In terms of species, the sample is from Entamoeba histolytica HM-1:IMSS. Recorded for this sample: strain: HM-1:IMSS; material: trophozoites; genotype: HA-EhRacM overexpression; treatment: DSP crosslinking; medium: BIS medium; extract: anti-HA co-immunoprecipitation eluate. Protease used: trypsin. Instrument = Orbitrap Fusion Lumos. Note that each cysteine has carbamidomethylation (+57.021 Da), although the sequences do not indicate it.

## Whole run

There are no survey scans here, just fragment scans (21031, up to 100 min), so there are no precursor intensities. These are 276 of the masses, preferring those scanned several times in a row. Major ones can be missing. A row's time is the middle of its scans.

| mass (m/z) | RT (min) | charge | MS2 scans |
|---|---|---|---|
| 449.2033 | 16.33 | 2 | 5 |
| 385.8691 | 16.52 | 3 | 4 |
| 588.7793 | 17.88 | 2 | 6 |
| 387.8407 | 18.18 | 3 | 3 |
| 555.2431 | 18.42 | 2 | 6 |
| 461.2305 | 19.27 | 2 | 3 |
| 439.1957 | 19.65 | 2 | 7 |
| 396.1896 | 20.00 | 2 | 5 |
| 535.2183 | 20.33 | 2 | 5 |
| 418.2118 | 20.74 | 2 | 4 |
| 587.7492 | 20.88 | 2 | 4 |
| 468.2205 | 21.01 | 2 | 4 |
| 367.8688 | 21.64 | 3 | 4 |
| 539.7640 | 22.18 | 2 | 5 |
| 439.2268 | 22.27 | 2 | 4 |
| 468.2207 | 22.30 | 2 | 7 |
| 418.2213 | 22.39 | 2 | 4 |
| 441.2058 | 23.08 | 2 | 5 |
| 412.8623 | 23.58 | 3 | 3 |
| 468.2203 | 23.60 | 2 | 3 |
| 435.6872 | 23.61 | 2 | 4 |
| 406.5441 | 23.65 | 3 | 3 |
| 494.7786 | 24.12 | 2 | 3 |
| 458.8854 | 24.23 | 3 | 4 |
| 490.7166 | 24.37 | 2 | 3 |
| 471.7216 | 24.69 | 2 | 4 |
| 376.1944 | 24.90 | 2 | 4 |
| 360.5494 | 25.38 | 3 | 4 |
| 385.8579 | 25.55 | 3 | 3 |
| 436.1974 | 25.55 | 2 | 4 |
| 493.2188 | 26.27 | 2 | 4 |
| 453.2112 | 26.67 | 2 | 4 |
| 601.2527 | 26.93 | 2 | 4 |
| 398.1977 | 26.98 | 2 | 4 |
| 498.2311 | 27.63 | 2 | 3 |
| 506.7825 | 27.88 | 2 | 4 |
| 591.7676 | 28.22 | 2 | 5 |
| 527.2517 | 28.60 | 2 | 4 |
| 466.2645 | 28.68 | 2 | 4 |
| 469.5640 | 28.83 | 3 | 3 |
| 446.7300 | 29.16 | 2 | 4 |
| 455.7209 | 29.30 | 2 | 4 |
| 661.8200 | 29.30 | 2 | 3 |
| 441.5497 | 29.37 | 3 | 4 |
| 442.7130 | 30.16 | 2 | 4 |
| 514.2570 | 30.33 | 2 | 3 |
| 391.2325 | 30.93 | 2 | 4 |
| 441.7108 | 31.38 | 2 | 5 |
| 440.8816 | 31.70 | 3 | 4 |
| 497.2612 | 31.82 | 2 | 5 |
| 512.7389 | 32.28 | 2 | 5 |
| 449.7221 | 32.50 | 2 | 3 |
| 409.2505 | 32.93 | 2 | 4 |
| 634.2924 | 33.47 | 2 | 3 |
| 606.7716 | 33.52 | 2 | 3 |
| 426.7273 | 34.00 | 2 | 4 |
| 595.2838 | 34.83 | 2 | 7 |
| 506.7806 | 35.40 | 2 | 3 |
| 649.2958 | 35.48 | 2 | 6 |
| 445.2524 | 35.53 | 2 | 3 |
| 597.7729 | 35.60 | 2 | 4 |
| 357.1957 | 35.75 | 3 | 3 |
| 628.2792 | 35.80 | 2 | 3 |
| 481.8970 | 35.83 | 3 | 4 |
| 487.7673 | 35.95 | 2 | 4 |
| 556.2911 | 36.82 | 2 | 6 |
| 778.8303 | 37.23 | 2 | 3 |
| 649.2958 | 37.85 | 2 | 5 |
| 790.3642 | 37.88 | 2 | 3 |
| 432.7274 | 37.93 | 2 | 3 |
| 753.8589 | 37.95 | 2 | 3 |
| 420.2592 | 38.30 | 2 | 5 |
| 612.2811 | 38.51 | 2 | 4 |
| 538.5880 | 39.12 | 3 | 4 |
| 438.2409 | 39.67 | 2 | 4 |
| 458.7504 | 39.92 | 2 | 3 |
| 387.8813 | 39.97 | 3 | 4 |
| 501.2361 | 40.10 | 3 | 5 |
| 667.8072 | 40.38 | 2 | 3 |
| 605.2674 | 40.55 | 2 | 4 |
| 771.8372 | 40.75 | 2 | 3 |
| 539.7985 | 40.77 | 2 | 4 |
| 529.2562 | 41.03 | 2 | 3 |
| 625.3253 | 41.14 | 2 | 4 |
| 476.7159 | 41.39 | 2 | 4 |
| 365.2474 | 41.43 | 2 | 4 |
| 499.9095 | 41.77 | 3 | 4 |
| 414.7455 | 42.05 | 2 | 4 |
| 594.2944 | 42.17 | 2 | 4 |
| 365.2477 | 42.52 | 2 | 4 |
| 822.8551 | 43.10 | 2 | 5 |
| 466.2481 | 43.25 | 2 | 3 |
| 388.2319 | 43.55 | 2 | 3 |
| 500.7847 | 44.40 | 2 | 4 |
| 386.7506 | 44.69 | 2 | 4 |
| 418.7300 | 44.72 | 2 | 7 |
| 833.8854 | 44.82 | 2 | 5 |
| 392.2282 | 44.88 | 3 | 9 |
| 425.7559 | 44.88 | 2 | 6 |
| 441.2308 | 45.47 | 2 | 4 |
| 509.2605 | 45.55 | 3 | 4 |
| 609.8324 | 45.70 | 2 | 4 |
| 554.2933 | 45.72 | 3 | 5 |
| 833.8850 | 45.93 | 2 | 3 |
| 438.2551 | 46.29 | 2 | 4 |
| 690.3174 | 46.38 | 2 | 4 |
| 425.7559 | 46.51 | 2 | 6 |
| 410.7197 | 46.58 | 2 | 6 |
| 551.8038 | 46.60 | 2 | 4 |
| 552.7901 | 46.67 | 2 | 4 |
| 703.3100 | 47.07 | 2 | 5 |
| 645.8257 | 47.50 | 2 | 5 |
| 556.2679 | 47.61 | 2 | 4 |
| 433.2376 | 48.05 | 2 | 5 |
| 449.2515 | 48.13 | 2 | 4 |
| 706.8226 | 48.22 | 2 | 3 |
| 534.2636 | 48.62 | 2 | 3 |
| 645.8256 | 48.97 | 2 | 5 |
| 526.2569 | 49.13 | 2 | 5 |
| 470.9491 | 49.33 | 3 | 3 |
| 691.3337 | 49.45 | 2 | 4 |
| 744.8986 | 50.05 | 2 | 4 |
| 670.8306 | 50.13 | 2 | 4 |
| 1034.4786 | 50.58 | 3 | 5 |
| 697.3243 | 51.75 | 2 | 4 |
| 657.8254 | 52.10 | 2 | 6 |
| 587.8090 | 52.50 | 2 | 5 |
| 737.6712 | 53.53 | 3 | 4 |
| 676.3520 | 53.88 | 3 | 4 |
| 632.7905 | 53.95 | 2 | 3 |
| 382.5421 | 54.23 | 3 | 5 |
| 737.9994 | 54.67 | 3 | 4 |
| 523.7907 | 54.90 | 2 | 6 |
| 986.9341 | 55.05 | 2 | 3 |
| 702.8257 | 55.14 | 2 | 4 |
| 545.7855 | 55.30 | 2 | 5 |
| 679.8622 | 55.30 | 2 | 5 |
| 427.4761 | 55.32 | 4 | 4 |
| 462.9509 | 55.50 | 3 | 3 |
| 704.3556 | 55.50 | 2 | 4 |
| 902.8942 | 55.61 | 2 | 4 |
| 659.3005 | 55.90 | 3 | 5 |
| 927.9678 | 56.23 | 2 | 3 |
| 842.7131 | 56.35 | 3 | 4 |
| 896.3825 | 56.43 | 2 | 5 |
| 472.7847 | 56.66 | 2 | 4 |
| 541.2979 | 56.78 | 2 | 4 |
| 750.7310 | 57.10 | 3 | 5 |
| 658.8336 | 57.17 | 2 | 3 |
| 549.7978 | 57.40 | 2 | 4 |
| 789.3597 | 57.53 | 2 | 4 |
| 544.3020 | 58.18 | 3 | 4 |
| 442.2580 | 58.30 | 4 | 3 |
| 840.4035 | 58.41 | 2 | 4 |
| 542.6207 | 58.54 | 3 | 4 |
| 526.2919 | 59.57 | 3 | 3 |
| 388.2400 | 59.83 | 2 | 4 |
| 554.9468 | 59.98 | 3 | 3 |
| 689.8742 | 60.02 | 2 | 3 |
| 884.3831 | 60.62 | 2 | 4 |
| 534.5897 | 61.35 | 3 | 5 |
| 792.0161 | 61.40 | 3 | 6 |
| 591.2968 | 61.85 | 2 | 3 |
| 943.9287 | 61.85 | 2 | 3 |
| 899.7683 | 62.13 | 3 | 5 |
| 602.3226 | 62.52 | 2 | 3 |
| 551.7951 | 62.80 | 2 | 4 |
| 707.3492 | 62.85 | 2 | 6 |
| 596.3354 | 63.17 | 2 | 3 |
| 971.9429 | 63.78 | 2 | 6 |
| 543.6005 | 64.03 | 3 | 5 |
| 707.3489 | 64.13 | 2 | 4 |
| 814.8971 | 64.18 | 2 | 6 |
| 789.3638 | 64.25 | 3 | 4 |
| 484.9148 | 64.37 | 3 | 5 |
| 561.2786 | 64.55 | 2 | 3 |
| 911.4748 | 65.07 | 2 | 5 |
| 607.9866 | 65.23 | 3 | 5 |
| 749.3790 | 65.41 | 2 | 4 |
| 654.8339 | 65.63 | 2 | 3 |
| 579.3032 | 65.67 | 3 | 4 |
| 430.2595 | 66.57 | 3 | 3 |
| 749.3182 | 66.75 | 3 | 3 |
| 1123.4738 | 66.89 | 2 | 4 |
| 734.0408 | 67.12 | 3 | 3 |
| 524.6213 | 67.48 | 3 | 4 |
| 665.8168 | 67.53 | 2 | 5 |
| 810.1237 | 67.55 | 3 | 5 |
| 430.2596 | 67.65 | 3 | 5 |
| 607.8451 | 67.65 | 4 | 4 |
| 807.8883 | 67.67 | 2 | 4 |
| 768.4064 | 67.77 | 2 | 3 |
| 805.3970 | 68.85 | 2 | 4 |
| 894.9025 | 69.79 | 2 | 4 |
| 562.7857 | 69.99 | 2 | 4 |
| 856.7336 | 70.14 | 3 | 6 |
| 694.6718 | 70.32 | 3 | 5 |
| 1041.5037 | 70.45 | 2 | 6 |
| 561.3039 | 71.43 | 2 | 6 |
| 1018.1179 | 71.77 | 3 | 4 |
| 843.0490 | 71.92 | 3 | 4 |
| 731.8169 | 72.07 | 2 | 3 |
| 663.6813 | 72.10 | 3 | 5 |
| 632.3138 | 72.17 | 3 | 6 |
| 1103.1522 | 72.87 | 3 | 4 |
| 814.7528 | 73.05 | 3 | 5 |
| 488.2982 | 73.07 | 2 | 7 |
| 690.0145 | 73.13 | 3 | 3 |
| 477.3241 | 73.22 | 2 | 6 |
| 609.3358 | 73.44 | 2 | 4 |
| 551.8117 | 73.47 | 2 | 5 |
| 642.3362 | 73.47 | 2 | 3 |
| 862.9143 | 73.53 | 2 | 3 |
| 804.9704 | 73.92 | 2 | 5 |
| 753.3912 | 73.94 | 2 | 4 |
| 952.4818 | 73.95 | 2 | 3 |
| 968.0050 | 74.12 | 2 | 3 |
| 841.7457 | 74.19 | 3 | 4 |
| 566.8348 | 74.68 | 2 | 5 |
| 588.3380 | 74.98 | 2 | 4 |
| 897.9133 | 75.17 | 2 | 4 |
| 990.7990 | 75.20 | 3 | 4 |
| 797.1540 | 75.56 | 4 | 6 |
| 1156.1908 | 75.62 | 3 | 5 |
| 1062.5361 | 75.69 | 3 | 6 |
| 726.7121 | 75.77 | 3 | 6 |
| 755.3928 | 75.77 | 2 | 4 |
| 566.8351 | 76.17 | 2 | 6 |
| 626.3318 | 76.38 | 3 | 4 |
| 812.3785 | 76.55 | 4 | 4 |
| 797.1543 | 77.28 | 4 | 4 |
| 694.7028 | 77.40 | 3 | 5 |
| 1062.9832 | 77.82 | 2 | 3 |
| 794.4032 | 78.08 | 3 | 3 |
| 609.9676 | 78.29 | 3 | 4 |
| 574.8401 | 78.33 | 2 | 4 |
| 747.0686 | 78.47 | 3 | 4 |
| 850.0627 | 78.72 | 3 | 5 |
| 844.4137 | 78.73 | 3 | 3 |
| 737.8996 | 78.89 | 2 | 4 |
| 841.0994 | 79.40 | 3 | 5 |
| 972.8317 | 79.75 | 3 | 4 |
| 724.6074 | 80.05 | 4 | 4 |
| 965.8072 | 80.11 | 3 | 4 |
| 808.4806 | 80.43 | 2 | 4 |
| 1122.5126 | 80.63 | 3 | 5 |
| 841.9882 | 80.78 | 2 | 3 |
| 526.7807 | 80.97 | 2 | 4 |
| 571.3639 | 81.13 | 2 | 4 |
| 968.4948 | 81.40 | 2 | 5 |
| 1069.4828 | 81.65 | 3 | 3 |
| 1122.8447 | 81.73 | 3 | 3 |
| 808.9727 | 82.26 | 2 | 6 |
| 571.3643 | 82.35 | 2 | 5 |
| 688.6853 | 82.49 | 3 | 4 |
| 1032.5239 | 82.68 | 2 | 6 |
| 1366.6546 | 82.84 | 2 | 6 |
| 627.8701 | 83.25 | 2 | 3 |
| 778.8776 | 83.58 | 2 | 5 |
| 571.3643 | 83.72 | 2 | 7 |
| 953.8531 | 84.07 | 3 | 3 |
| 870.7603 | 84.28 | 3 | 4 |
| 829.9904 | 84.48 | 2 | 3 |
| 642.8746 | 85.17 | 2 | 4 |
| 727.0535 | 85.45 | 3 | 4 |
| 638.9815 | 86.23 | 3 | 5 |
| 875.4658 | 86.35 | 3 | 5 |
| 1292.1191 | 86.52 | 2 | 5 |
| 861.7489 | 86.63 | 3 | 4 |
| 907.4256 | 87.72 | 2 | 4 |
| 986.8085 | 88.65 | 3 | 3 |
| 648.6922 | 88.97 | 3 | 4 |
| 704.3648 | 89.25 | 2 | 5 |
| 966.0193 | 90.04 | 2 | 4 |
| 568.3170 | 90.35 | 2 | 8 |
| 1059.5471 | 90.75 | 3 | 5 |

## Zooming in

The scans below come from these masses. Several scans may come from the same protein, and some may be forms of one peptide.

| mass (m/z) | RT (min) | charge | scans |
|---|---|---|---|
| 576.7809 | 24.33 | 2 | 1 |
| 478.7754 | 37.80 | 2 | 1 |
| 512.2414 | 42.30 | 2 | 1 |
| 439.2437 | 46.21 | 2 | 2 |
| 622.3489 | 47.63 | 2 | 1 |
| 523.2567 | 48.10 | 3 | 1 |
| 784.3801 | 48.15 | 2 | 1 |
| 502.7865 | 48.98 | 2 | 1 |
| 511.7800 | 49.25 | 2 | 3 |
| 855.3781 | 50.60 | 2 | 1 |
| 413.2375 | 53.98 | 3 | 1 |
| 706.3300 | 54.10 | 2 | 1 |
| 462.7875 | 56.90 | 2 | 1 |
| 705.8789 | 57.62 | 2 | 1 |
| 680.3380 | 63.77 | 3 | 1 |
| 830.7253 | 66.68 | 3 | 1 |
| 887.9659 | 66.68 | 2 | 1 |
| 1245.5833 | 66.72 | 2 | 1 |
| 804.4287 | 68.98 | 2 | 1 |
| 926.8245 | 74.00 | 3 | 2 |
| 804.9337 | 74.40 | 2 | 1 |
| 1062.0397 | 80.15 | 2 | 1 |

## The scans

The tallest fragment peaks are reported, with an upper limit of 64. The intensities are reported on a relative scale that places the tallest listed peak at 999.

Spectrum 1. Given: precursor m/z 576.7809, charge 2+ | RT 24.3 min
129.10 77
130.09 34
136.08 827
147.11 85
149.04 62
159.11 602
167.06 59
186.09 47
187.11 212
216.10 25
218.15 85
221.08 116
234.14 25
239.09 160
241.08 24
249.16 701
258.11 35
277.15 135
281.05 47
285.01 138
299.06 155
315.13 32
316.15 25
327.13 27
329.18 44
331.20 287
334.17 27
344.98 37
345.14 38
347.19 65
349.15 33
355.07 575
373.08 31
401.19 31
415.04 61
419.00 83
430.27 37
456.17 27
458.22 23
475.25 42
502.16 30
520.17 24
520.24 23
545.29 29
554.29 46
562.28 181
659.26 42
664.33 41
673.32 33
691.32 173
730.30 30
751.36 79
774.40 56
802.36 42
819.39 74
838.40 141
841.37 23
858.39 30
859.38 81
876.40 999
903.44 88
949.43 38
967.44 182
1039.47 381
Assigned peaks:
129.10 y1-18
130.09 y1-17
136.08 Imm-Y
147.11 y1
186.09 internal GQ
216.10 internal SQ
218.15 y2
249.16 a2
258.11 internal QE
277.15 b2
315.13 internal GQE
327.13 internal QES-18
329.18 y3-18
334.17 b3
345.14 internal QES
347.19 y3
349.15 internal YGQ
401.19 y7-18^2
458.22 y4-17
475.25 y4
520.24 y9^2
562.28 y5
673.32 y6-18
691.32 y6
802.36 y7-17
819.39 y7
858.39 y8-18
859.38 y8-17
876.40 y8
1039.47 y9
Suggested sequence: IYGQESQEAK
Probability: 0.99
Other candidates: n/a
Apparently also in the isolation window: SVESSSM(ox)VPSK (2+, m/z 577.27): b2 187.11, y2 234.14, b3 316.15, y3 331.20, y4 430.27, y6 664.33, y7 751.36, y8 838.40, y9 967.44

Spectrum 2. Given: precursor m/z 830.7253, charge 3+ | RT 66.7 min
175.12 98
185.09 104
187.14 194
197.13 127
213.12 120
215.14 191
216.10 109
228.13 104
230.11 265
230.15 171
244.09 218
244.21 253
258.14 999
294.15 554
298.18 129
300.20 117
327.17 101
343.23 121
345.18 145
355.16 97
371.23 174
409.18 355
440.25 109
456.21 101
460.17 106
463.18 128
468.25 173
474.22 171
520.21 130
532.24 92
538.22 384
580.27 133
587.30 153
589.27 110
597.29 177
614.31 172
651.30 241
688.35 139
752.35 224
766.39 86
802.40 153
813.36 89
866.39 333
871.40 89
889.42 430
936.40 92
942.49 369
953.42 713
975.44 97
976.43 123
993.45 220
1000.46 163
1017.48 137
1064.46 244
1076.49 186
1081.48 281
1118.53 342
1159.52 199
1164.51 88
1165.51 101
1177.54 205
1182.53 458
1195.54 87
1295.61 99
Assigned peaks:
187.14 internal TL-28
197.13 internal TL-18
215.14 internal TL
216.10 internal QS
228.13 internal LN
230.11 internal TQ
230.15 a3
244.09 internal NE
258.14 b3
294.15 y2
343.23 a4
345.18 y3-64
371.23 b4
409.18 y3
460.17 internal NETD
468.25 b5-17
474.22 y4-64
520.21 y4-18
532.24 y9-18^2
538.22 y4
587.30 y5-64
597.29 b6-17
614.31 b6
651.30 y5
688.35 y6-64
752.35 y6
802.40 y7-64
813.36 b8-17
866.39 y7
889.42 y8-64
936.40 y8-17
953.42 y8
975.44 b9-18
976.43 b9-17
993.45 b9
1017.48 y9-64
1064.46 y9-17
1076.49 b10-18
1081.48 y9
1118.53 y10-64
1164.51 y10-18
1165.51 y10-17
1177.54 b11-18
1182.53 y10
1195.54 b11
1295.61 y11
Suggested sequence: SGLLNETDYTTLTQSNTLEDM(ox)K
Probability: 0.99
Other candidates: n/a

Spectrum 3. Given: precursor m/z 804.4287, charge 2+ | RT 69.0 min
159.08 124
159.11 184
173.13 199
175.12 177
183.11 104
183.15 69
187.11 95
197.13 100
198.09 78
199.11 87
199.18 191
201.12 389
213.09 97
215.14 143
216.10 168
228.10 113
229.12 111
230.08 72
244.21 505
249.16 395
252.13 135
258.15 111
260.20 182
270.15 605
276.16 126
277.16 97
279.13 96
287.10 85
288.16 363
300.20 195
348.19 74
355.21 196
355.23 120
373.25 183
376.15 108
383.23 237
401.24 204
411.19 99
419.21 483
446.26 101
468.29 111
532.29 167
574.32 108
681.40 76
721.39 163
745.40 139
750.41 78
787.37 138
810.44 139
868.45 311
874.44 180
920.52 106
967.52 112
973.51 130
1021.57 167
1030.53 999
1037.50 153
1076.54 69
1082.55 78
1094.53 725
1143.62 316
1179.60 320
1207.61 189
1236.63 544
Assigned peaks:
173.13 a2
175.12 y1
183.11 b2-18
201.12 b2
270.15 b3-18
288.16 b3
355.21 y3-64
373.25 a4
383.23 b4-18
401.24 b4
419.21 y3
468.29 y4-64
532.29 y4
681.40 y6-64
745.40 y6
810.44 y7-64
874.44 y7
973.51 y8-64
1030.53 y9-64
1094.53 y9
1143.62 y10-64
1207.61 y10
Suggested sequence: ISSLIGYENVLPM(ox)R
Probability: 0.99
Other candidates: n/a
Apparently also in the isolation window: GTSQGPDVFFQAVEK (2+, m/z 805.40): b2 159.08, y2 276.16, y4 446.26, y5 574.32, y6 721.39, y7 868.45, y8 967.52, y9 1082.55, y10 1179.60, y11 1236.63

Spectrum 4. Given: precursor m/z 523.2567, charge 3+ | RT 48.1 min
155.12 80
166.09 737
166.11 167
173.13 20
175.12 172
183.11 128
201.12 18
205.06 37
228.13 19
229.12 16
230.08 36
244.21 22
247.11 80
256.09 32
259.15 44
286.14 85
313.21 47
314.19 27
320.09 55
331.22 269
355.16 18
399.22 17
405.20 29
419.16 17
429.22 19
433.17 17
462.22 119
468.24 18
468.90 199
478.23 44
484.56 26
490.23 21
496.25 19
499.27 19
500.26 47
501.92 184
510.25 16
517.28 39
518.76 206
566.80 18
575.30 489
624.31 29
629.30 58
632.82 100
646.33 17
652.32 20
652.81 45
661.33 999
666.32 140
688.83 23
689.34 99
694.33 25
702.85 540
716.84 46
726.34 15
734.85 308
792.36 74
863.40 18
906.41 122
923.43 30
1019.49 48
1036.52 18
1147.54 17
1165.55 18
Assigned peaks:
166.11 y2^2
175.12 y1
183.11 b2-64
201.12 internal DI-28
205.06 internal M(ox)G
228.13 internal LN
229.12 internal DI
247.11 b2
259.15 y4^2
286.14 internal GDI
313.21 y2-18
314.19 y2-17
320.09 internal M(ox)GD
331.22 y2
355.16 b4-64
399.22 internal GDIL
405.20 y6^2
419.16 b4
429.22 y3-17
433.17 internal M(ox)GDI
462.22 y7^2
468.24 b5-64
490.23 y12^3
499.27 y4-18
500.26 y4-17
501.92 p-64^3
510.25 y8-17^2
517.28 y4
518.76 y8^2
566.80 y9-17^2
575.30 y9^2
624.31 y10-17^2
629.30 y5-17
632.82 y10^2
646.33 y5
652.32 y11-18^2
652.81 y11-17^2
661.33 y11^2
702.85 y12-64^2
734.85 y12^2
792.36 y6-17
906.41 y7-17
923.43 y7
1019.49 y8-17
1036.52 y8
Suggested sequence: VM(ox)GDILNYEADRR
Probability: 0.99
Other candidates: n/a

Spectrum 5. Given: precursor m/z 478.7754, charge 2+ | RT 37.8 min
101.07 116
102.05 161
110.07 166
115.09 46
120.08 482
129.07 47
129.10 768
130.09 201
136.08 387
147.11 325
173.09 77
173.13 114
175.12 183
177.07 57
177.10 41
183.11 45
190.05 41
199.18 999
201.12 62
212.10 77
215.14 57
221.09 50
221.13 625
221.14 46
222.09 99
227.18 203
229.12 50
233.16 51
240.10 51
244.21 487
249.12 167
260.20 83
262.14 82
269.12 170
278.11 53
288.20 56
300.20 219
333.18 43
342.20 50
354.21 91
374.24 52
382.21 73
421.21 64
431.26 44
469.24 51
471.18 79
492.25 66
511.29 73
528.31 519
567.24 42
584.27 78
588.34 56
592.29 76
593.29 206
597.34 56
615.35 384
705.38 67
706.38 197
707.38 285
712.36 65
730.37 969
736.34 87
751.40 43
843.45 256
Assigned peaks:
129.10 y1-18
130.09 y1-17
147.11 y1
199.18 a2
227.18 b2
260.20 y2
269.12 internal PGN
342.20 b3
374.24 y3
382.21 internal PGNI
431.26 y4
511.29 y5-17
528.31 y5
597.34 y6-18
615.35 y6
712.36 y7-18
730.37 y7
843.45 y8
Suggested sequence: IIDSPGNIK
Probability: 0.99
Other candidates: n/a

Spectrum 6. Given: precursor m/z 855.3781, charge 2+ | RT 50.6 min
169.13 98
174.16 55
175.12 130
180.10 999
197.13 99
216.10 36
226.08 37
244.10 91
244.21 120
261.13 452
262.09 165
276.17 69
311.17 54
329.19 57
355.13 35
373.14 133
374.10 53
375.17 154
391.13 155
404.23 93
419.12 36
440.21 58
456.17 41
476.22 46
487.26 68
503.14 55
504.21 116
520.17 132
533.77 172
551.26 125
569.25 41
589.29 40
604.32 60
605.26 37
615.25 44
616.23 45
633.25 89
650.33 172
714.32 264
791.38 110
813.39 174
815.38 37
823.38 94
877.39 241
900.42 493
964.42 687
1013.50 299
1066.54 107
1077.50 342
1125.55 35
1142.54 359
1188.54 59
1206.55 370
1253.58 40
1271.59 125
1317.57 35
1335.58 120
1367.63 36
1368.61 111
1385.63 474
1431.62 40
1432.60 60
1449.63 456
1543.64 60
Assigned peaks:
175.12 y1
197.13 b2-64
261.13 b2
262.09 internal M(ox)N
276.17 y2
311.17 b3-64
355.13 internal NEE-18
373.14 internal NEE
375.17 b3
391.13 internal M(ox)NE
404.23 y3
440.21 b4-64
476.22 a4
487.26 y4-64
504.21 b4
520.17 internal M(ox)NEE
551.26 y4
569.25 b5-64
605.26 a5
615.25 b5-18
616.23 b5-17
633.25 b5
650.33 y5-64
714.32 y5
813.39 y6-64
823.38 p-64^2
877.39 y6
900.42 y7-64
964.42 y7
1013.50 y8-64
1077.50 y8
1142.54 y9-64
1188.54 y9-18
1206.55 y9
1271.59 y10-64
1317.57 y10-18
1335.58 y10
1385.63 y11-64
1431.62 y11-18
1432.60 y11-17
1449.63 y11
Suggested sequence: IM(ox)NEELSYYM(ox)QTR
Probability: 0.99
Other candidates: n/a

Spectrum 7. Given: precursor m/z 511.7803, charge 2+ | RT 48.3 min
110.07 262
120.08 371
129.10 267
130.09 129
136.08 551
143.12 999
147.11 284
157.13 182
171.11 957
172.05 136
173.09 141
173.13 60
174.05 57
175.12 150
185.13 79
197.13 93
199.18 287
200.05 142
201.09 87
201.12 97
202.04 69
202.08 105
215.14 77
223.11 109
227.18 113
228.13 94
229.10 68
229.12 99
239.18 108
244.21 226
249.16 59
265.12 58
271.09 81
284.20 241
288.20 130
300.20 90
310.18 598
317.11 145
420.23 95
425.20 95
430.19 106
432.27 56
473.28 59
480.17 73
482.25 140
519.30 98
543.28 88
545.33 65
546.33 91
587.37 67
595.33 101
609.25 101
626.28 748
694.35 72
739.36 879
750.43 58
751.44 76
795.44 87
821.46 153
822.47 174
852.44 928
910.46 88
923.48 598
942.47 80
Assigned peaks:
129.10 y1-18
130.09 y1-17
136.08 Imm-Y
143.12 a2
147.11 y1
157.13 internal AL-28
171.11 b2
185.13 internal AL
199.18 internal LL-28
202.08 internal NS
227.18 internal LL
228.13 internal LN
284.20 b3
310.18 y2
317.11 internal NSD
425.20 y3
430.19 internal LNSD
480.17 internal NSDY
609.25 y5-17
626.28 y5
739.36 y6
852.44 y7
923.48 y8
Suggested sequence: VALLNSDYK
Probability: 0.99
Other candidates: n/a

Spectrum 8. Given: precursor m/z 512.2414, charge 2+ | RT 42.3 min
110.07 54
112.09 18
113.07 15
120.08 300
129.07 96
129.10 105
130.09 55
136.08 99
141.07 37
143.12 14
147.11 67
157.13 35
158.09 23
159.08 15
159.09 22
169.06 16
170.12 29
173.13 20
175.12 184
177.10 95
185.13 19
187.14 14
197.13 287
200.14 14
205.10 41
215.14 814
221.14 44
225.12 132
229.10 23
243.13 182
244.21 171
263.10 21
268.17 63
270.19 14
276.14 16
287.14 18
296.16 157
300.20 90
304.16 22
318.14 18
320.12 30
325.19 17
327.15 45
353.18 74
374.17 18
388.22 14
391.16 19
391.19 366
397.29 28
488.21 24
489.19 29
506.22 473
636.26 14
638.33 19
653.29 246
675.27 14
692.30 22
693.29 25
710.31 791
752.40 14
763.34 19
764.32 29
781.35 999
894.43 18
Assigned peaks:
112.09 Imm-R-17
120.08 Imm-F
129.07 internal AG
157.13 internal LA-28
158.09 y1-17
175.12 y1
177.10 internal GF-28
185.13 internal LA
205.10 internal GF
215.14 a2
225.12 b2-18
243.13 b2
263.10 internal FD
276.14 internal AGF
287.14 y2-17
296.16 b3-18
304.16 y2
318.14 y5-18^2
320.12 internal GFD
327.15 y5^2
353.18 b4-18
374.17 y3-17
391.16 internal AGFD
391.19 y3
488.21 y4-18
489.19 y4-17
506.22 y4
636.26 y5-17
653.29 y5
692.30 y6-18
693.29 y6-17
710.31 y6
763.34 y7-18
764.32 y7-17
781.35 y7
894.43 y8
Suggested sequence: ELAGFDSER
Probability: 0.99
Other candidates: n/a

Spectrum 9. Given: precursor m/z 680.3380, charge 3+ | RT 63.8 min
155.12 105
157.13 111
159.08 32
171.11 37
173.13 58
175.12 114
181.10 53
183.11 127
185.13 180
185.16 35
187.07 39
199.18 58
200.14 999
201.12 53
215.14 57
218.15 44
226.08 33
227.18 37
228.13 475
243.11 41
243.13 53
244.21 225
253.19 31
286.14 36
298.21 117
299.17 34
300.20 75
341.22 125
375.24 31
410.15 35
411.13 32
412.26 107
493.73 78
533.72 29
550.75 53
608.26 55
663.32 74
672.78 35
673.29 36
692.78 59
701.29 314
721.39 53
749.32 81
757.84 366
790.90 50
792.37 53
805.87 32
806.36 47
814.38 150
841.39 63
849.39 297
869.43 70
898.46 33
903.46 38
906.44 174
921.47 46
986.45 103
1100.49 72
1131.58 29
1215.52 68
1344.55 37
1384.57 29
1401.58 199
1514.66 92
Assigned peaks:
157.13 internal IA-28
159.08 internal GE-28
171.11 internal LG
173.13 internal SI-28
175.12 y1
183.11 internal SI-18
185.13 internal IA
187.07 internal GE
199.18 internal II-28
200.14 a2
201.12 internal SI
227.18 internal II
228.13 b2
298.21 internal IIA
341.22 b3
375.24 y3
412.26 b4
493.73 y8^2
550.75 y9^2
608.26 y10^2
663.32 y5
672.78 y11^2
673.29 y11^2 13C
692.78 y12-17^2
701.29 y12^2
749.32 y13-17^2
757.84 y13^2
792.37 y6
805.87 y14-17^2
814.38 y14^2
841.39 y15-17^2
849.39 y7
906.44 y16^2
986.45 y8
1100.49 y9
1215.52 y10
1344.55 y11
1401.58 y12
1514.66 y13
Suggested sequence: NIIAILGEDNHGECQSIR
Probability: 0.99
Other candidates: n/a

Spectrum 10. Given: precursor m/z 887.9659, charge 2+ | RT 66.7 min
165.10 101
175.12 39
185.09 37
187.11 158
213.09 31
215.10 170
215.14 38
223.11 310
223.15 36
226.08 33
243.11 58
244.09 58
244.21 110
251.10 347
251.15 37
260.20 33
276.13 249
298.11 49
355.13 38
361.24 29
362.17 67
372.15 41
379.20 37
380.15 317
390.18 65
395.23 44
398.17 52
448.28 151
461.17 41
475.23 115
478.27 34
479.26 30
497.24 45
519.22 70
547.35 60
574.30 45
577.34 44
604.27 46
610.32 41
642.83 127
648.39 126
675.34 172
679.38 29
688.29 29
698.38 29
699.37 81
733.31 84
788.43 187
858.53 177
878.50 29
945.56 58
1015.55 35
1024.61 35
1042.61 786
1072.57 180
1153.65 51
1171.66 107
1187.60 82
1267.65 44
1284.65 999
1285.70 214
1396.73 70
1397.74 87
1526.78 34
Assigned peaks:
187.11 a2
215.10 b2
260.20 y2
361.24 y3
362.17 b3
372.15 internal QNE
390.18 internal FQN
395.23 internal PSPI
448.28 y4
519.22 internal FQNE
547.35 y5
604.27 b5
648.39 y6
698.38 y13-18^2
733.31 b6
858.53 y8
945.56 y9
1024.61 y10-18
1042.61 y10
1153.65 y11-18
1171.66 y11
1285.70 y12
1396.73 y13-17
Suggested sequence: DVFQNEPSPITVSTIK
Probability: 0.99
Other candidates: n/a
Apparently also in the isolation window: SYELPDGQVITVGNER (2+, m/z 888.94): y1 175.12, b2 251.10, b3 380.15, y4 475.23, y6 675.34, y7 788.43, y9 1015.55, y10 1072.57, y11 1187.60, y12 1284.65, y13 1397.74, y14 1526.78

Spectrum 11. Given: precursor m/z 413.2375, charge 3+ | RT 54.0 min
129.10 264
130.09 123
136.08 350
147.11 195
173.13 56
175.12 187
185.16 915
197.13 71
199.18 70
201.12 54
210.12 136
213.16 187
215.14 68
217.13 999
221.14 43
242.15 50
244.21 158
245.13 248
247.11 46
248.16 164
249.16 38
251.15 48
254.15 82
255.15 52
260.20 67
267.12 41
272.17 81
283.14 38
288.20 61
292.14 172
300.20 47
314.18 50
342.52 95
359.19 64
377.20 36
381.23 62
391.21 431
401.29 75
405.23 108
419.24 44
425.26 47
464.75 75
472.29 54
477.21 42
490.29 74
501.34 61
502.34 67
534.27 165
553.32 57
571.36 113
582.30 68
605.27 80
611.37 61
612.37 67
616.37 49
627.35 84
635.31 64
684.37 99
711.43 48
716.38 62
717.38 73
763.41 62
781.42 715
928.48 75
Assigned peaks:
129.10 y1-18
130.09 y1-17
147.11 y1
185.16 a2
213.16 b2
248.16 y2
292.14 internal PGH
314.18 y5^2
342.52 y9^3
359.19 y3-18
377.20 y3
391.21 y7^2
405.23 internal PGHI
464.75 y8^2
490.29 y4
534.27 internal PGHIE
627.35 y5
635.31 internal PGHIET
684.37 y6
763.41 y7-18
781.42 y7
928.48 y8
Suggested sequence: VLPFPGHIETK
Probability: 0.99
Other candidates: n/a

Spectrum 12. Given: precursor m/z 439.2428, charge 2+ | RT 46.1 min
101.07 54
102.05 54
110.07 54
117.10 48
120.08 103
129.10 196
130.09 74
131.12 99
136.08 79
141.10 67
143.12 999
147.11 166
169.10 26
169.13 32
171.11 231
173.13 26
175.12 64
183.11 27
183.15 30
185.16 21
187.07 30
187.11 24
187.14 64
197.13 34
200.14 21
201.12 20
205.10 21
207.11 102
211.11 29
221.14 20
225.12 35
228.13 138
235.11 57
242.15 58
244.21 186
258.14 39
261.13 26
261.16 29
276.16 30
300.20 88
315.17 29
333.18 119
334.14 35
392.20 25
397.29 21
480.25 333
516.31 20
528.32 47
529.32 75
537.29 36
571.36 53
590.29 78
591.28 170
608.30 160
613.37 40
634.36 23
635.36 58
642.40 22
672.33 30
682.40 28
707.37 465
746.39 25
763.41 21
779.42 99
Assigned peaks:
101.07 Imm-Q
102.05 Imm-E
120.08 Imm-F
129.10 y1-18
130.09 y1-17
143.12 a2
147.11 y1
171.11 b2
187.07 internal GE
200.14 internal VQ-28
205.10 internal FG
228.13 internal VQ
258.14 y2-18
276.16 y2
315.17 y3-18
333.18 y3
334.14 internal FGE
480.25 y4
590.29 y5-18
591.28 y5-17
608.30 y5
707.37 y6
Suggested sequence: GIVQFGEK
Probability: 0.99
Other candidates: n/a

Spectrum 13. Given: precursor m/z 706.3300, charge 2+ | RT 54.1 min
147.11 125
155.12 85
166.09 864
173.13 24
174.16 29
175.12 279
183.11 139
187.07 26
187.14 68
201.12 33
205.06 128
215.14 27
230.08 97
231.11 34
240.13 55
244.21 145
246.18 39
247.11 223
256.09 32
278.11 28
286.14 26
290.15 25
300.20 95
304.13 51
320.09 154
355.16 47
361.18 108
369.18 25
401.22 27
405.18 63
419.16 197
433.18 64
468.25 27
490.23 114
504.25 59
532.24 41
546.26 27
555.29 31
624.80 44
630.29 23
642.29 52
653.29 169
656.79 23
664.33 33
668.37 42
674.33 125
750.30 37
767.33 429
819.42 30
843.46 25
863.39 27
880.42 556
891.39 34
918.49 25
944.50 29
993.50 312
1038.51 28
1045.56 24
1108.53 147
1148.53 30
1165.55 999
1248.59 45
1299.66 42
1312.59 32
Compared with scan 4, the neutral mass is about 156.10 Da lighter. The peaks in common include scan 4's b2, b4 and y1. Shifted by that mass, divided by the ion's charge: that scan's y4 to 361.18 (y3 here), y5 to 490.23 (y4 here), y7 to 767.33 (y6 here), y8 to 880.42 (y7 here), y12^2 to 656.79 (y11^2 here).
Assigned peaks:
175.12 y1
183.11 b2-64
187.07 internal AD
205.06 internal M(ox)G
240.13 b3-64
247.11 b2
278.11 internal NY
286.14 internal GDI
290.15 y2
304.13 b3
320.09 internal M(ox)GD
355.16 b4-64
361.18 y3
419.16 b4
433.18 internal M(ox)GDI
468.25 b5-64
490.23 y4
504.25 a5
532.24 b5
624.80 y11-64^2
653.29 y5
656.79 y11^2
674.33 p-64^2
750.30 y6-17
767.33 y6
863.39 y7-17
880.42 y7
993.50 y8
1108.53 y9
1148.53 y10-17
1165.55 y10
1248.59 y11-64
1312.59 y11
Suggested sequence: VM(ox)GDILNYEADR
Probability: 0.99
Other candidates: n/a

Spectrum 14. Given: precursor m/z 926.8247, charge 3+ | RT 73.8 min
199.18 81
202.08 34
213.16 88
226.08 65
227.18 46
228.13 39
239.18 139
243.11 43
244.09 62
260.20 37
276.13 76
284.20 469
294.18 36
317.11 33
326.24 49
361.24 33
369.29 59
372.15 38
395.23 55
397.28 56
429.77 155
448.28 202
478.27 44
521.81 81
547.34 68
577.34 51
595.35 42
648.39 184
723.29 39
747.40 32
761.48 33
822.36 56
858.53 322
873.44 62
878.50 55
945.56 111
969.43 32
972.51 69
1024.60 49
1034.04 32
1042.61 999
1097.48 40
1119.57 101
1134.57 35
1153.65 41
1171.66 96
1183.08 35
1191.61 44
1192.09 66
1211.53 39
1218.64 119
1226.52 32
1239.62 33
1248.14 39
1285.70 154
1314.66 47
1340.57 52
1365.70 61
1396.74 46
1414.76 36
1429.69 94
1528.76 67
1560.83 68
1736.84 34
Relative to scan 10, the neutral mass is about 1003.54 Da heavier. The peaks in common include scan 10's y4, y5, y6, y8, y9, y10, y11 and y12. Moved by the same mass: scan 10's b2 to 1218.64 (b11 here), b3 to 1365.70 (b12 here), b6 to 1736.84 (b15 here).
Assigned peaks:
199.18 internal LL-28
202.08 internal NS
226.08 internal NE-18
227.18 internal LL
228.13 internal LN
243.11 internal QN
244.09 internal NE
260.20 y2
276.13 internal FQ
284.20 b3
317.11 internal NSD
361.24 y3
369.29 a4
372.15 internal QNE
395.23 internal PSPI
397.28 b4
429.77 y8^2
448.28 y4
521.81 y10^2
547.34 y5
595.35 internal PSPITV
648.39 y6
761.48 y7
858.53 y8
945.56 y9
1024.60 y10-18
1042.61 y10
1119.57 b10
1134.57 y20^2
1153.65 y11-18
1171.66 y11
1183.08 y21-17^2
1218.64 b11
1239.62 y22-17^2
1248.14 y22^2
1285.70 y12
1365.70 b12
1396.74 y13-17
1560.83 y14
1736.84 b15
Suggested sequence: VALLNSDYKDVFQNEPSPITVSTIK
Probability: 0.99
Other candidates: n/a

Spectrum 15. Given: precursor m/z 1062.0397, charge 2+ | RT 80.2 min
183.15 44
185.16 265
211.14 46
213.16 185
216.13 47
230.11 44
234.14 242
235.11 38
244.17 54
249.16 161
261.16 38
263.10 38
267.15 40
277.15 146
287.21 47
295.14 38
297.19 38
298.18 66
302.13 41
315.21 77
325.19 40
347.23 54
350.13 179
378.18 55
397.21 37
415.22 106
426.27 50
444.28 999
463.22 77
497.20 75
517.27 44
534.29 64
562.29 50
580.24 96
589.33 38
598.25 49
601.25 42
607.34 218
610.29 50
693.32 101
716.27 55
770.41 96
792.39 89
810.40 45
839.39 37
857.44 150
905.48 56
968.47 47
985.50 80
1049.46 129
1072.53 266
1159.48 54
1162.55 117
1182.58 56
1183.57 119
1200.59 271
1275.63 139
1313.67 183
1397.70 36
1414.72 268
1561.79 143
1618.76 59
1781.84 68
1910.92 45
Assigned peaks:
183.15 internal PL-28
185.16 a2
211.14 internal PL
213.16 b2
216.13 y2-18
234.14 y2
235.11 internal DF-28
263.10 internal DF
267.15 internal FF-28
295.14 internal FF
298.18 internal PLS
302.13 internal VSD
347.23 y3
350.13 internal SDF
397.21 b4-18
415.22 b4
426.27 y4-18
444.28 y4
497.20 internal SDFF
534.29 a5
562.29 b5
589.33 y5-18
607.34 y5
770.41 y6
792.39 b7-18
810.40 b7
857.44 y7
905.48 b8-18
968.47 y8-17
985.50 y8
1072.53 y9
1182.58 y10-18
1183.57 y10-17
1200.59 y10
1313.67 y11
1397.70 y12-17
1414.72 y12
1561.79 y13
1910.92 y16
Suggested sequence: LVSDFFTIQSQSYYPLSK
Probability: 0.99
Other candidates: n/a
Apparently also in the isolation window: AGTIYDDILITDDIEEAEK (2+, m/z 1062.51): b3 230.11, y9 1049.46, y10 1162.55, y11 1275.63, y14 1618.76, y15 1781.84

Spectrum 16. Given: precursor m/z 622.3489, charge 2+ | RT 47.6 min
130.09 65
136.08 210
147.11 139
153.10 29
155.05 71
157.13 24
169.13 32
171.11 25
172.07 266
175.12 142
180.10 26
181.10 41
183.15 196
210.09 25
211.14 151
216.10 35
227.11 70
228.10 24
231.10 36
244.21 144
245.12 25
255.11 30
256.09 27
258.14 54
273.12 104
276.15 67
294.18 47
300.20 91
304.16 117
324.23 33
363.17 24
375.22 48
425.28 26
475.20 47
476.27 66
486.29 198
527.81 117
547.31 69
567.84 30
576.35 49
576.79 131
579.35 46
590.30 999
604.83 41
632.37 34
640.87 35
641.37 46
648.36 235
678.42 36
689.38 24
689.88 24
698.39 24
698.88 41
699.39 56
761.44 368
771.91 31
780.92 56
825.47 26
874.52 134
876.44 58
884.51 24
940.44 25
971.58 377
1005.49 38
Assigned peaks:
130.09 y1-17
147.11 y1
155.05 b2-17
172.07 b2
183.15 internal PI-28
211.14 internal PI
216.10 internal NT
245.12 a3
255.11 b3-18
256.09 b3-17
258.14 y2-18
273.12 b3
276.15 y2
324.23 internal PII
375.22 y3
425.28 internal TPII
476.27 y4
486.29 y9^2
527.81 y10-18^2
547.31 y5
648.36 y6
761.44 y7
874.52 y8
971.58 y9
Suggested sequence: GNTPIITATVEK
Probability: 0.99
Other candidates: n/a

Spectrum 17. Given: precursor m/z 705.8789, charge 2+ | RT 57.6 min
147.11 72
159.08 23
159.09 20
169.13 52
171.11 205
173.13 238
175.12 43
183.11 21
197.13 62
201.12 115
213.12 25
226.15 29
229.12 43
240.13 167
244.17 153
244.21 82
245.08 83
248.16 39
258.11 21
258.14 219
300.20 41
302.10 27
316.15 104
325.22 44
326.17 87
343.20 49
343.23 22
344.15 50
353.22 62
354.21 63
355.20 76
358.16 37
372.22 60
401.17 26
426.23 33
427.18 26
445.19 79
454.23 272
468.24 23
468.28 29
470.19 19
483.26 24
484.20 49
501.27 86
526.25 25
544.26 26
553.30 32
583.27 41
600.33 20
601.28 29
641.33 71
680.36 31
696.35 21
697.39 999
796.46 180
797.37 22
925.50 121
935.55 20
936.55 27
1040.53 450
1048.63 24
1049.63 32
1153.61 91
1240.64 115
Assigned peaks:
147.11 y1
169.13 internal VP-28
171.11 b2
173.13 internal IS-28
183.11 internal IS-18
197.13 internal VP
201.12 internal IS
226.15 y2-18
229.12 internal ID
240.13 b3-18
244.17 y2
245.08 internal DE
258.11 internal EQ
258.14 b3
316.15 internal SID
326.17 internal EVP
344.15 internal DEV
353.22 b4-18
354.21 y3-18
355.20 y3-17
358.16 internal IDE
372.22 y3
445.19 internal SIDE
454.23 internal PVEQ
468.24 b5-18
483.26 y4-18
501.27 y4
600.33 y5
680.36 y6-17
696.35 b7-18
697.39 y6
796.46 y7
925.50 y8
1040.53 y9
1153.61 y10
1240.64 y11
Suggested sequence: GISIDEVPVEQPK
Probability: 0.99
Other candidates: n/a

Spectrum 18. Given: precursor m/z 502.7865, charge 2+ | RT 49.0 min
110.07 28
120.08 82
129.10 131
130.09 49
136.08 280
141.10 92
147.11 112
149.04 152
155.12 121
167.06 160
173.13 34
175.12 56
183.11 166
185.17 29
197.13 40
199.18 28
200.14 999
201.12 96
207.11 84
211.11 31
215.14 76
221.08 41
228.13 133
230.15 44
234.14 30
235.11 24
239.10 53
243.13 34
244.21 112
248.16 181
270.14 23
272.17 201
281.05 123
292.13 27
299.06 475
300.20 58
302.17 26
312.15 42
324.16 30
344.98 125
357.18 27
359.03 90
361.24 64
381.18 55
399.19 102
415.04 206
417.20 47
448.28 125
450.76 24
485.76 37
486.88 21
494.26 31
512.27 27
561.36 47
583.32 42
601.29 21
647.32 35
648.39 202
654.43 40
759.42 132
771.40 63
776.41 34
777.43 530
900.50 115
Assigned peaks:
129.10 y1-18
130.09 y1-17
147.11 y1
200.14 a2
211.11 b2-17
228.13 b2
230.15 y2-18
248.16 y2
302.17 internal SIT
357.18 b3
361.24 y3
417.20 internal ESLS
448.28 y4
561.36 y5
648.39 y6
759.42 y7-18
777.43 y7
Suggested sequence: NIESLSITK
Probability: 0.99
Other candidates: n/a

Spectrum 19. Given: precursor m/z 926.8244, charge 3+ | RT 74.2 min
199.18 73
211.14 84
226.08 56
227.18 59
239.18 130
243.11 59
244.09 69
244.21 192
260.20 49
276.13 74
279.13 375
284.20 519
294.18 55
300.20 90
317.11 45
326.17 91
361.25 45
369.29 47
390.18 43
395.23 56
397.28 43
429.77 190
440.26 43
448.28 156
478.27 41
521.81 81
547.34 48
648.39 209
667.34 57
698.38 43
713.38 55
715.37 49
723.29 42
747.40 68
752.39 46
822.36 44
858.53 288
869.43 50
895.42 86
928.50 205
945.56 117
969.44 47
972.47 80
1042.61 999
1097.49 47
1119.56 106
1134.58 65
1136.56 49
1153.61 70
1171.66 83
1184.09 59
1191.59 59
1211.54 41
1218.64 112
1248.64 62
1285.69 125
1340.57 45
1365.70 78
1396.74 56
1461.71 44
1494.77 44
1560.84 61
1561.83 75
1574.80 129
The same precursor as scan 14 and at about the same time. Shared peaks include scan 14's y8^2, y9, y10, y10^2, y11, y12, y14 and y20^2.
Assigned peaks:
199.18 internal LL-28
211.14 internal PI
226.08 internal NE-18
227.18 internal LL
243.11 internal QN
244.09 internal NE
260.20 y2
276.13 internal FQ
284.20 b3
317.11 internal NSD
361.25 y3
369.29 a4
390.18 internal FQN
395.23 internal PSPI
397.28 b4
429.77 y8^2
448.28 y4
521.81 y10^2
547.34 y5
648.39 y6
698.38 y13-18^2
713.38 b7
858.53 y8
945.56 y9
1042.61 y10
1119.56 b10
1134.58 y20^2
1171.66 y11
1191.59 y21^2
1218.64 b11
1285.69 y12
1365.70 b12
1396.74 y13-17
1560.84 y14
1561.83 y14 13C
Suggested sequence: VALLNSDYKDVFQNEPSPITVSTIK
Probability: 0.99
Other candidates: n/a

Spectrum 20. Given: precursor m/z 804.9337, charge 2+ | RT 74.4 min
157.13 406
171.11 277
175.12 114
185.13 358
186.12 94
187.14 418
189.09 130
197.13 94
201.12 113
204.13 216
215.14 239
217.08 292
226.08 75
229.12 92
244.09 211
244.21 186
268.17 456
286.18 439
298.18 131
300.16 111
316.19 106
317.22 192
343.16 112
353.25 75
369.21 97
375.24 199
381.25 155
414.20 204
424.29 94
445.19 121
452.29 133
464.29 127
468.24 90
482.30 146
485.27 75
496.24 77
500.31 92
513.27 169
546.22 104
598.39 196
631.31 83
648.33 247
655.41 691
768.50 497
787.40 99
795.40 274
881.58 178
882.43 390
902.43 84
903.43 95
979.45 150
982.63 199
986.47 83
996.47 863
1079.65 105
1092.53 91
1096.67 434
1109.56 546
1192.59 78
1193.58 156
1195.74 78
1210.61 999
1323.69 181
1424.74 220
Assigned peaks:
157.13 a2
175.12 y1
185.13 b2
187.14 internal IT-28
189.09 internal TD-28
197.13 internal IT-18
201.12 internal LS
215.14 internal IT
217.08 internal TD
229.12 internal DL
268.17 b3-18
286.18 b3
298.18 internal TIT-18
316.19 internal TIT
375.24 y3
381.25 b4-18
482.30 b5-18
500.31 b5
631.31 y6-17
648.33 y6
795.40 y7
882.43 y8
979.45 y9-17
996.47 y9
1092.53 y10-17
1109.56 y10
1192.59 y11-18
1193.58 y11-17
1210.61 y11
1323.69 y12
1424.74 y13
Suggested sequence: AITITLNSFGTDLSR
Probability: 0.99
Other candidates: n/a
Apparently also in the isolation window: AVENVNTIIGPALLGK (2+, m/z 804.97): b2 171.11, y2 204.13, b3 300.16, y3 317.22, b4 414.20, b5 513.27, y6 598.39, y7 655.41, y8 768.50, y9 881.58, y10 982.63, y11 1096.67, y12 1195.74

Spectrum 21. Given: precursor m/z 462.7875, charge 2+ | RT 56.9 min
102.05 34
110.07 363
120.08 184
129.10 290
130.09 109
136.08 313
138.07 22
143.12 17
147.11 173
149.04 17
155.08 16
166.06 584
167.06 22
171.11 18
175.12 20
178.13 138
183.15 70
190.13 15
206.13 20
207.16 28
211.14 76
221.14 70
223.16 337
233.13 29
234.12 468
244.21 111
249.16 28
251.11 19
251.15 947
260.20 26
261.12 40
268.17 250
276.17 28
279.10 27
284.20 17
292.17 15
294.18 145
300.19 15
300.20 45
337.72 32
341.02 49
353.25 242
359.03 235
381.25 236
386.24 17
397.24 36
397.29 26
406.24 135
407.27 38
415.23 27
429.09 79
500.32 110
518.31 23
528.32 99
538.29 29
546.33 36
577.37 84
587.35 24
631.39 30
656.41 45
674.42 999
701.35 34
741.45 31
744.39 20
Assigned peaks:
110.07 Imm-H
120.08 Imm-F
129.10 y1-18
130.09 y1-17
143.12 internal LG-28
147.11 y1
171.11 internal LG
183.15 internal PL-28
211.14 internal PL
223.16 a2
251.15 b2
268.17 internal PLG
276.17 y2-18
284.20 internal LGL
294.18 y2
337.72 y6^2
381.25 internal PLGL
406.24 y7^2
407.27 y3
528.32 internal PLGLF
577.37 y5
631.39 b6
674.42 y6
Suggested sequence: LHPLGLFK
Probability: 0.99
Other candidates: n/a

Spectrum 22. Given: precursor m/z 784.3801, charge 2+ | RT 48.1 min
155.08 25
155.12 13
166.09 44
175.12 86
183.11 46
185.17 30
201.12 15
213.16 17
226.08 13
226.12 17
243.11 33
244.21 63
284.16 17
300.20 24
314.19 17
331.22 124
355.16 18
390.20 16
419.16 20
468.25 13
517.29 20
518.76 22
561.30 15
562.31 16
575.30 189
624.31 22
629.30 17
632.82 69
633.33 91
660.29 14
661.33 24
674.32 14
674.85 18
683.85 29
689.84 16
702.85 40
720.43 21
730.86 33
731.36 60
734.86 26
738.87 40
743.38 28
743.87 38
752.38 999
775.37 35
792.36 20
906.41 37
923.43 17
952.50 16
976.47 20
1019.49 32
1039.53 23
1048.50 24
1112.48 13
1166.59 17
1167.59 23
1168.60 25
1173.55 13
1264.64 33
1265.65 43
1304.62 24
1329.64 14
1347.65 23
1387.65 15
The same neutral mass as scan 4, in a different charge state and at about the same time. The peaks in common include that scan's y2, y4, y7, y8^2, y9^2, y10^2, y11^2 and y12^2.
Assigned peaks:
175.12 y1
183.11 b2-64
314.19 y2-17
331.22 y2
355.16 b4-64
419.16 b4
468.25 b5-64
517.29 y4
518.76 y8^2
575.30 y9^2
624.31 y10-17^2
629.30 y5-17
632.82 y10^2
633.33 y10^2 13C
661.33 y11^2
702.85 y12-64^2
734.86 y12^2
752.38 p-64^2
775.37 p-18^2
792.36 y6-17
906.41 y7-17
923.43 y7
1019.49 y8-17
1173.55 b11-64
1264.64 y10
1265.65 y10 13C
1304.62 y11-17
1329.64 b12-64
Suggested sequence: VM(ox)GDILNYEADRR
Probability: 0.99
Other candidates: n/a

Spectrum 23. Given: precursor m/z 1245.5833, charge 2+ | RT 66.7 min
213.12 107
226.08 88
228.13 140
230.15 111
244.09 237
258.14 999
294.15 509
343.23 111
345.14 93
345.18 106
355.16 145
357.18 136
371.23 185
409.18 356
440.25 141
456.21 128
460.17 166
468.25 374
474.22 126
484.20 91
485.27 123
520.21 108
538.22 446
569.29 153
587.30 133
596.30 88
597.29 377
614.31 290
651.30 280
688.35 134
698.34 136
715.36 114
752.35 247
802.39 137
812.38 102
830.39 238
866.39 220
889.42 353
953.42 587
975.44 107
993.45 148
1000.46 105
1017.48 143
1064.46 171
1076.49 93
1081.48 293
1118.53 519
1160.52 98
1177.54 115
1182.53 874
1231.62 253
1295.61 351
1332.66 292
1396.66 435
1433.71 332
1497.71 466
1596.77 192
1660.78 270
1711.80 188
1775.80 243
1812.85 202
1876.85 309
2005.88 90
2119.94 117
Same neutral mass as scan 2, at another charge and at about the same time. Shared peaks include that scan's y4, y5, y6, y7, y8, y9, y10 and y11.
Assigned peaks:
226.08 internal NE-18
228.13 internal LN
230.15 a3
244.09 internal NE
258.14 b3
294.15 y2
343.23 a4
345.14 internal NET
345.18 y3-64
357.18 internal LNE
371.23 b4
409.18 y3
460.17 internal NETD
468.25 b5-17
474.22 y4-64
485.27 b5
520.21 y4-18
538.22 y4
587.30 y5-64
596.30 b6-18
597.29 b6-17
614.31 b6
651.30 y5
688.35 y6-64
698.34 b7-17
715.36 b7
752.35 y6
802.39 a8
812.38 b8-18
830.39 b8
866.39 y7
889.42 y8-64
953.42 y8
975.44 b9-18
993.45 b9
1017.48 y9-64
1064.46 y9-17
1076.49 b10-18
1081.48 y9
1118.53 y10-64
1177.54 b11-18
1182.53 y10
1231.62 y11-64
1295.61 y11
1332.66 y12-64
1396.66 y12
1433.71 y13-64
1497.71 y13
1596.77 y14-64
1660.78 y14
1711.80 y15-64
1775.80 y15
1812.85 y16-64
1876.85 y16
2005.88 y17
2119.94 y18
Suggested sequence: SGLLNETDYTTLTQSNTLEDM(ox)K
Probability: 0.99
Other candidates: n/a

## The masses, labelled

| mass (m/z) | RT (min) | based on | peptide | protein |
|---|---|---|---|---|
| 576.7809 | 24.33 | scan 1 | IYGQESQEAK | PH domain containing protein (B1N4D4) |
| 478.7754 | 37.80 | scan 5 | IIDSPGNIK | PH domain containing protein (B1N4D4) |
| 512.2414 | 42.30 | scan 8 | ELAGFDSER | PH domain containing protein (B1N4D4) |
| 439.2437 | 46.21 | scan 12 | GIVQFGEK | PH domain containing protein (B1N4D4) |
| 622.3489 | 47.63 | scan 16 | GNTPIITATVEK | PH domain containing protein (B1N4D4) |
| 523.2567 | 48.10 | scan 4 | VM(ox)GDILNYEADRR | V-type proton ATPase subunit (C4M399) |
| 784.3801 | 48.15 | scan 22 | VM(ox)GDILNYEADRR | V-type proton ATPase subunit (C4M399) |
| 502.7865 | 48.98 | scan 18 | NIESLSITK | V-type proton ATPase subunit (C4M399) |
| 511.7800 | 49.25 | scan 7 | VALLNSDYK | V-type proton ATPase subunit (C4M399) |
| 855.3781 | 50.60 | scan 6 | IM(ox)NEELSYYM(ox)QTR | PH domain containing protein (B1N4D4) |
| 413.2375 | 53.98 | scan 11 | VLPFPGHIETK | PH domain containing protein (B1N4D4) |
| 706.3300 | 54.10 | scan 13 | VM(ox)GDILNYEADR | V-type proton ATPase subunit (C4M399) |
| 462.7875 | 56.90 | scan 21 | LHPLGLFK | V-type proton ATPase subunit (C4M399) |
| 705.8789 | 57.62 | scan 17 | GISIDEVPVEQPK | PH domain containing protein (B1N4D4) |
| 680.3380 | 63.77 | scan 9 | NIIAILGEDNHGECQSIR | PH domain containing protein (B1N4D4) |
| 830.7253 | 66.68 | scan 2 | SGLLNETDYTTLTQSNTLEDM(ox)K | V-type proton ATPase subunit (C4M399) |
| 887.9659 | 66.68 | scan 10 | DVFQNEPSPITVSTIK | V-type proton ATPase subunit (C4M399) |
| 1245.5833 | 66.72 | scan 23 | SGLLNETDYTTLTQSNTLEDM(ox)K | V-type proton ATPase subunit (C4M399) |
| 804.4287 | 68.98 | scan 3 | ISSLIGYENVLPM(ox)R | PH domain containing protein (B1N4D4) |
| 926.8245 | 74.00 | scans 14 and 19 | VALLNSDYKDVFQNEPSPITVSTIK | V-type proton ATPase subunit (C4M399) |
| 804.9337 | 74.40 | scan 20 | AITITLNSFGTDLSR | V-type proton ATPase subunit (C4M399) |
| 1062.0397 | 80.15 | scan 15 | LVSDFFTIQSQSYYPLSK | V-type proton ATPase subunit (C4M399) |

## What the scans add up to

- Scans 1, 3, 5, 6, 8, 9, 11, 12, 16 and 17: 10 peptides of PH domain containing protein (EHI_192960, B1N4D4). These scans cover residues 88-101, 136-163, 222-234, 253-282, 391-409 and 443-455 of its 574 residues.
- Scans 2, 4, 7, 10, 13, 14, 15, 18, 19, 20, 21, 22 and 23: 10 peptides of V-type proton ATPase subunit (EHI_106350, C4M399). These scans cover residues 24-70, 77-94, 128-144 and 206-233 of its 352 residues.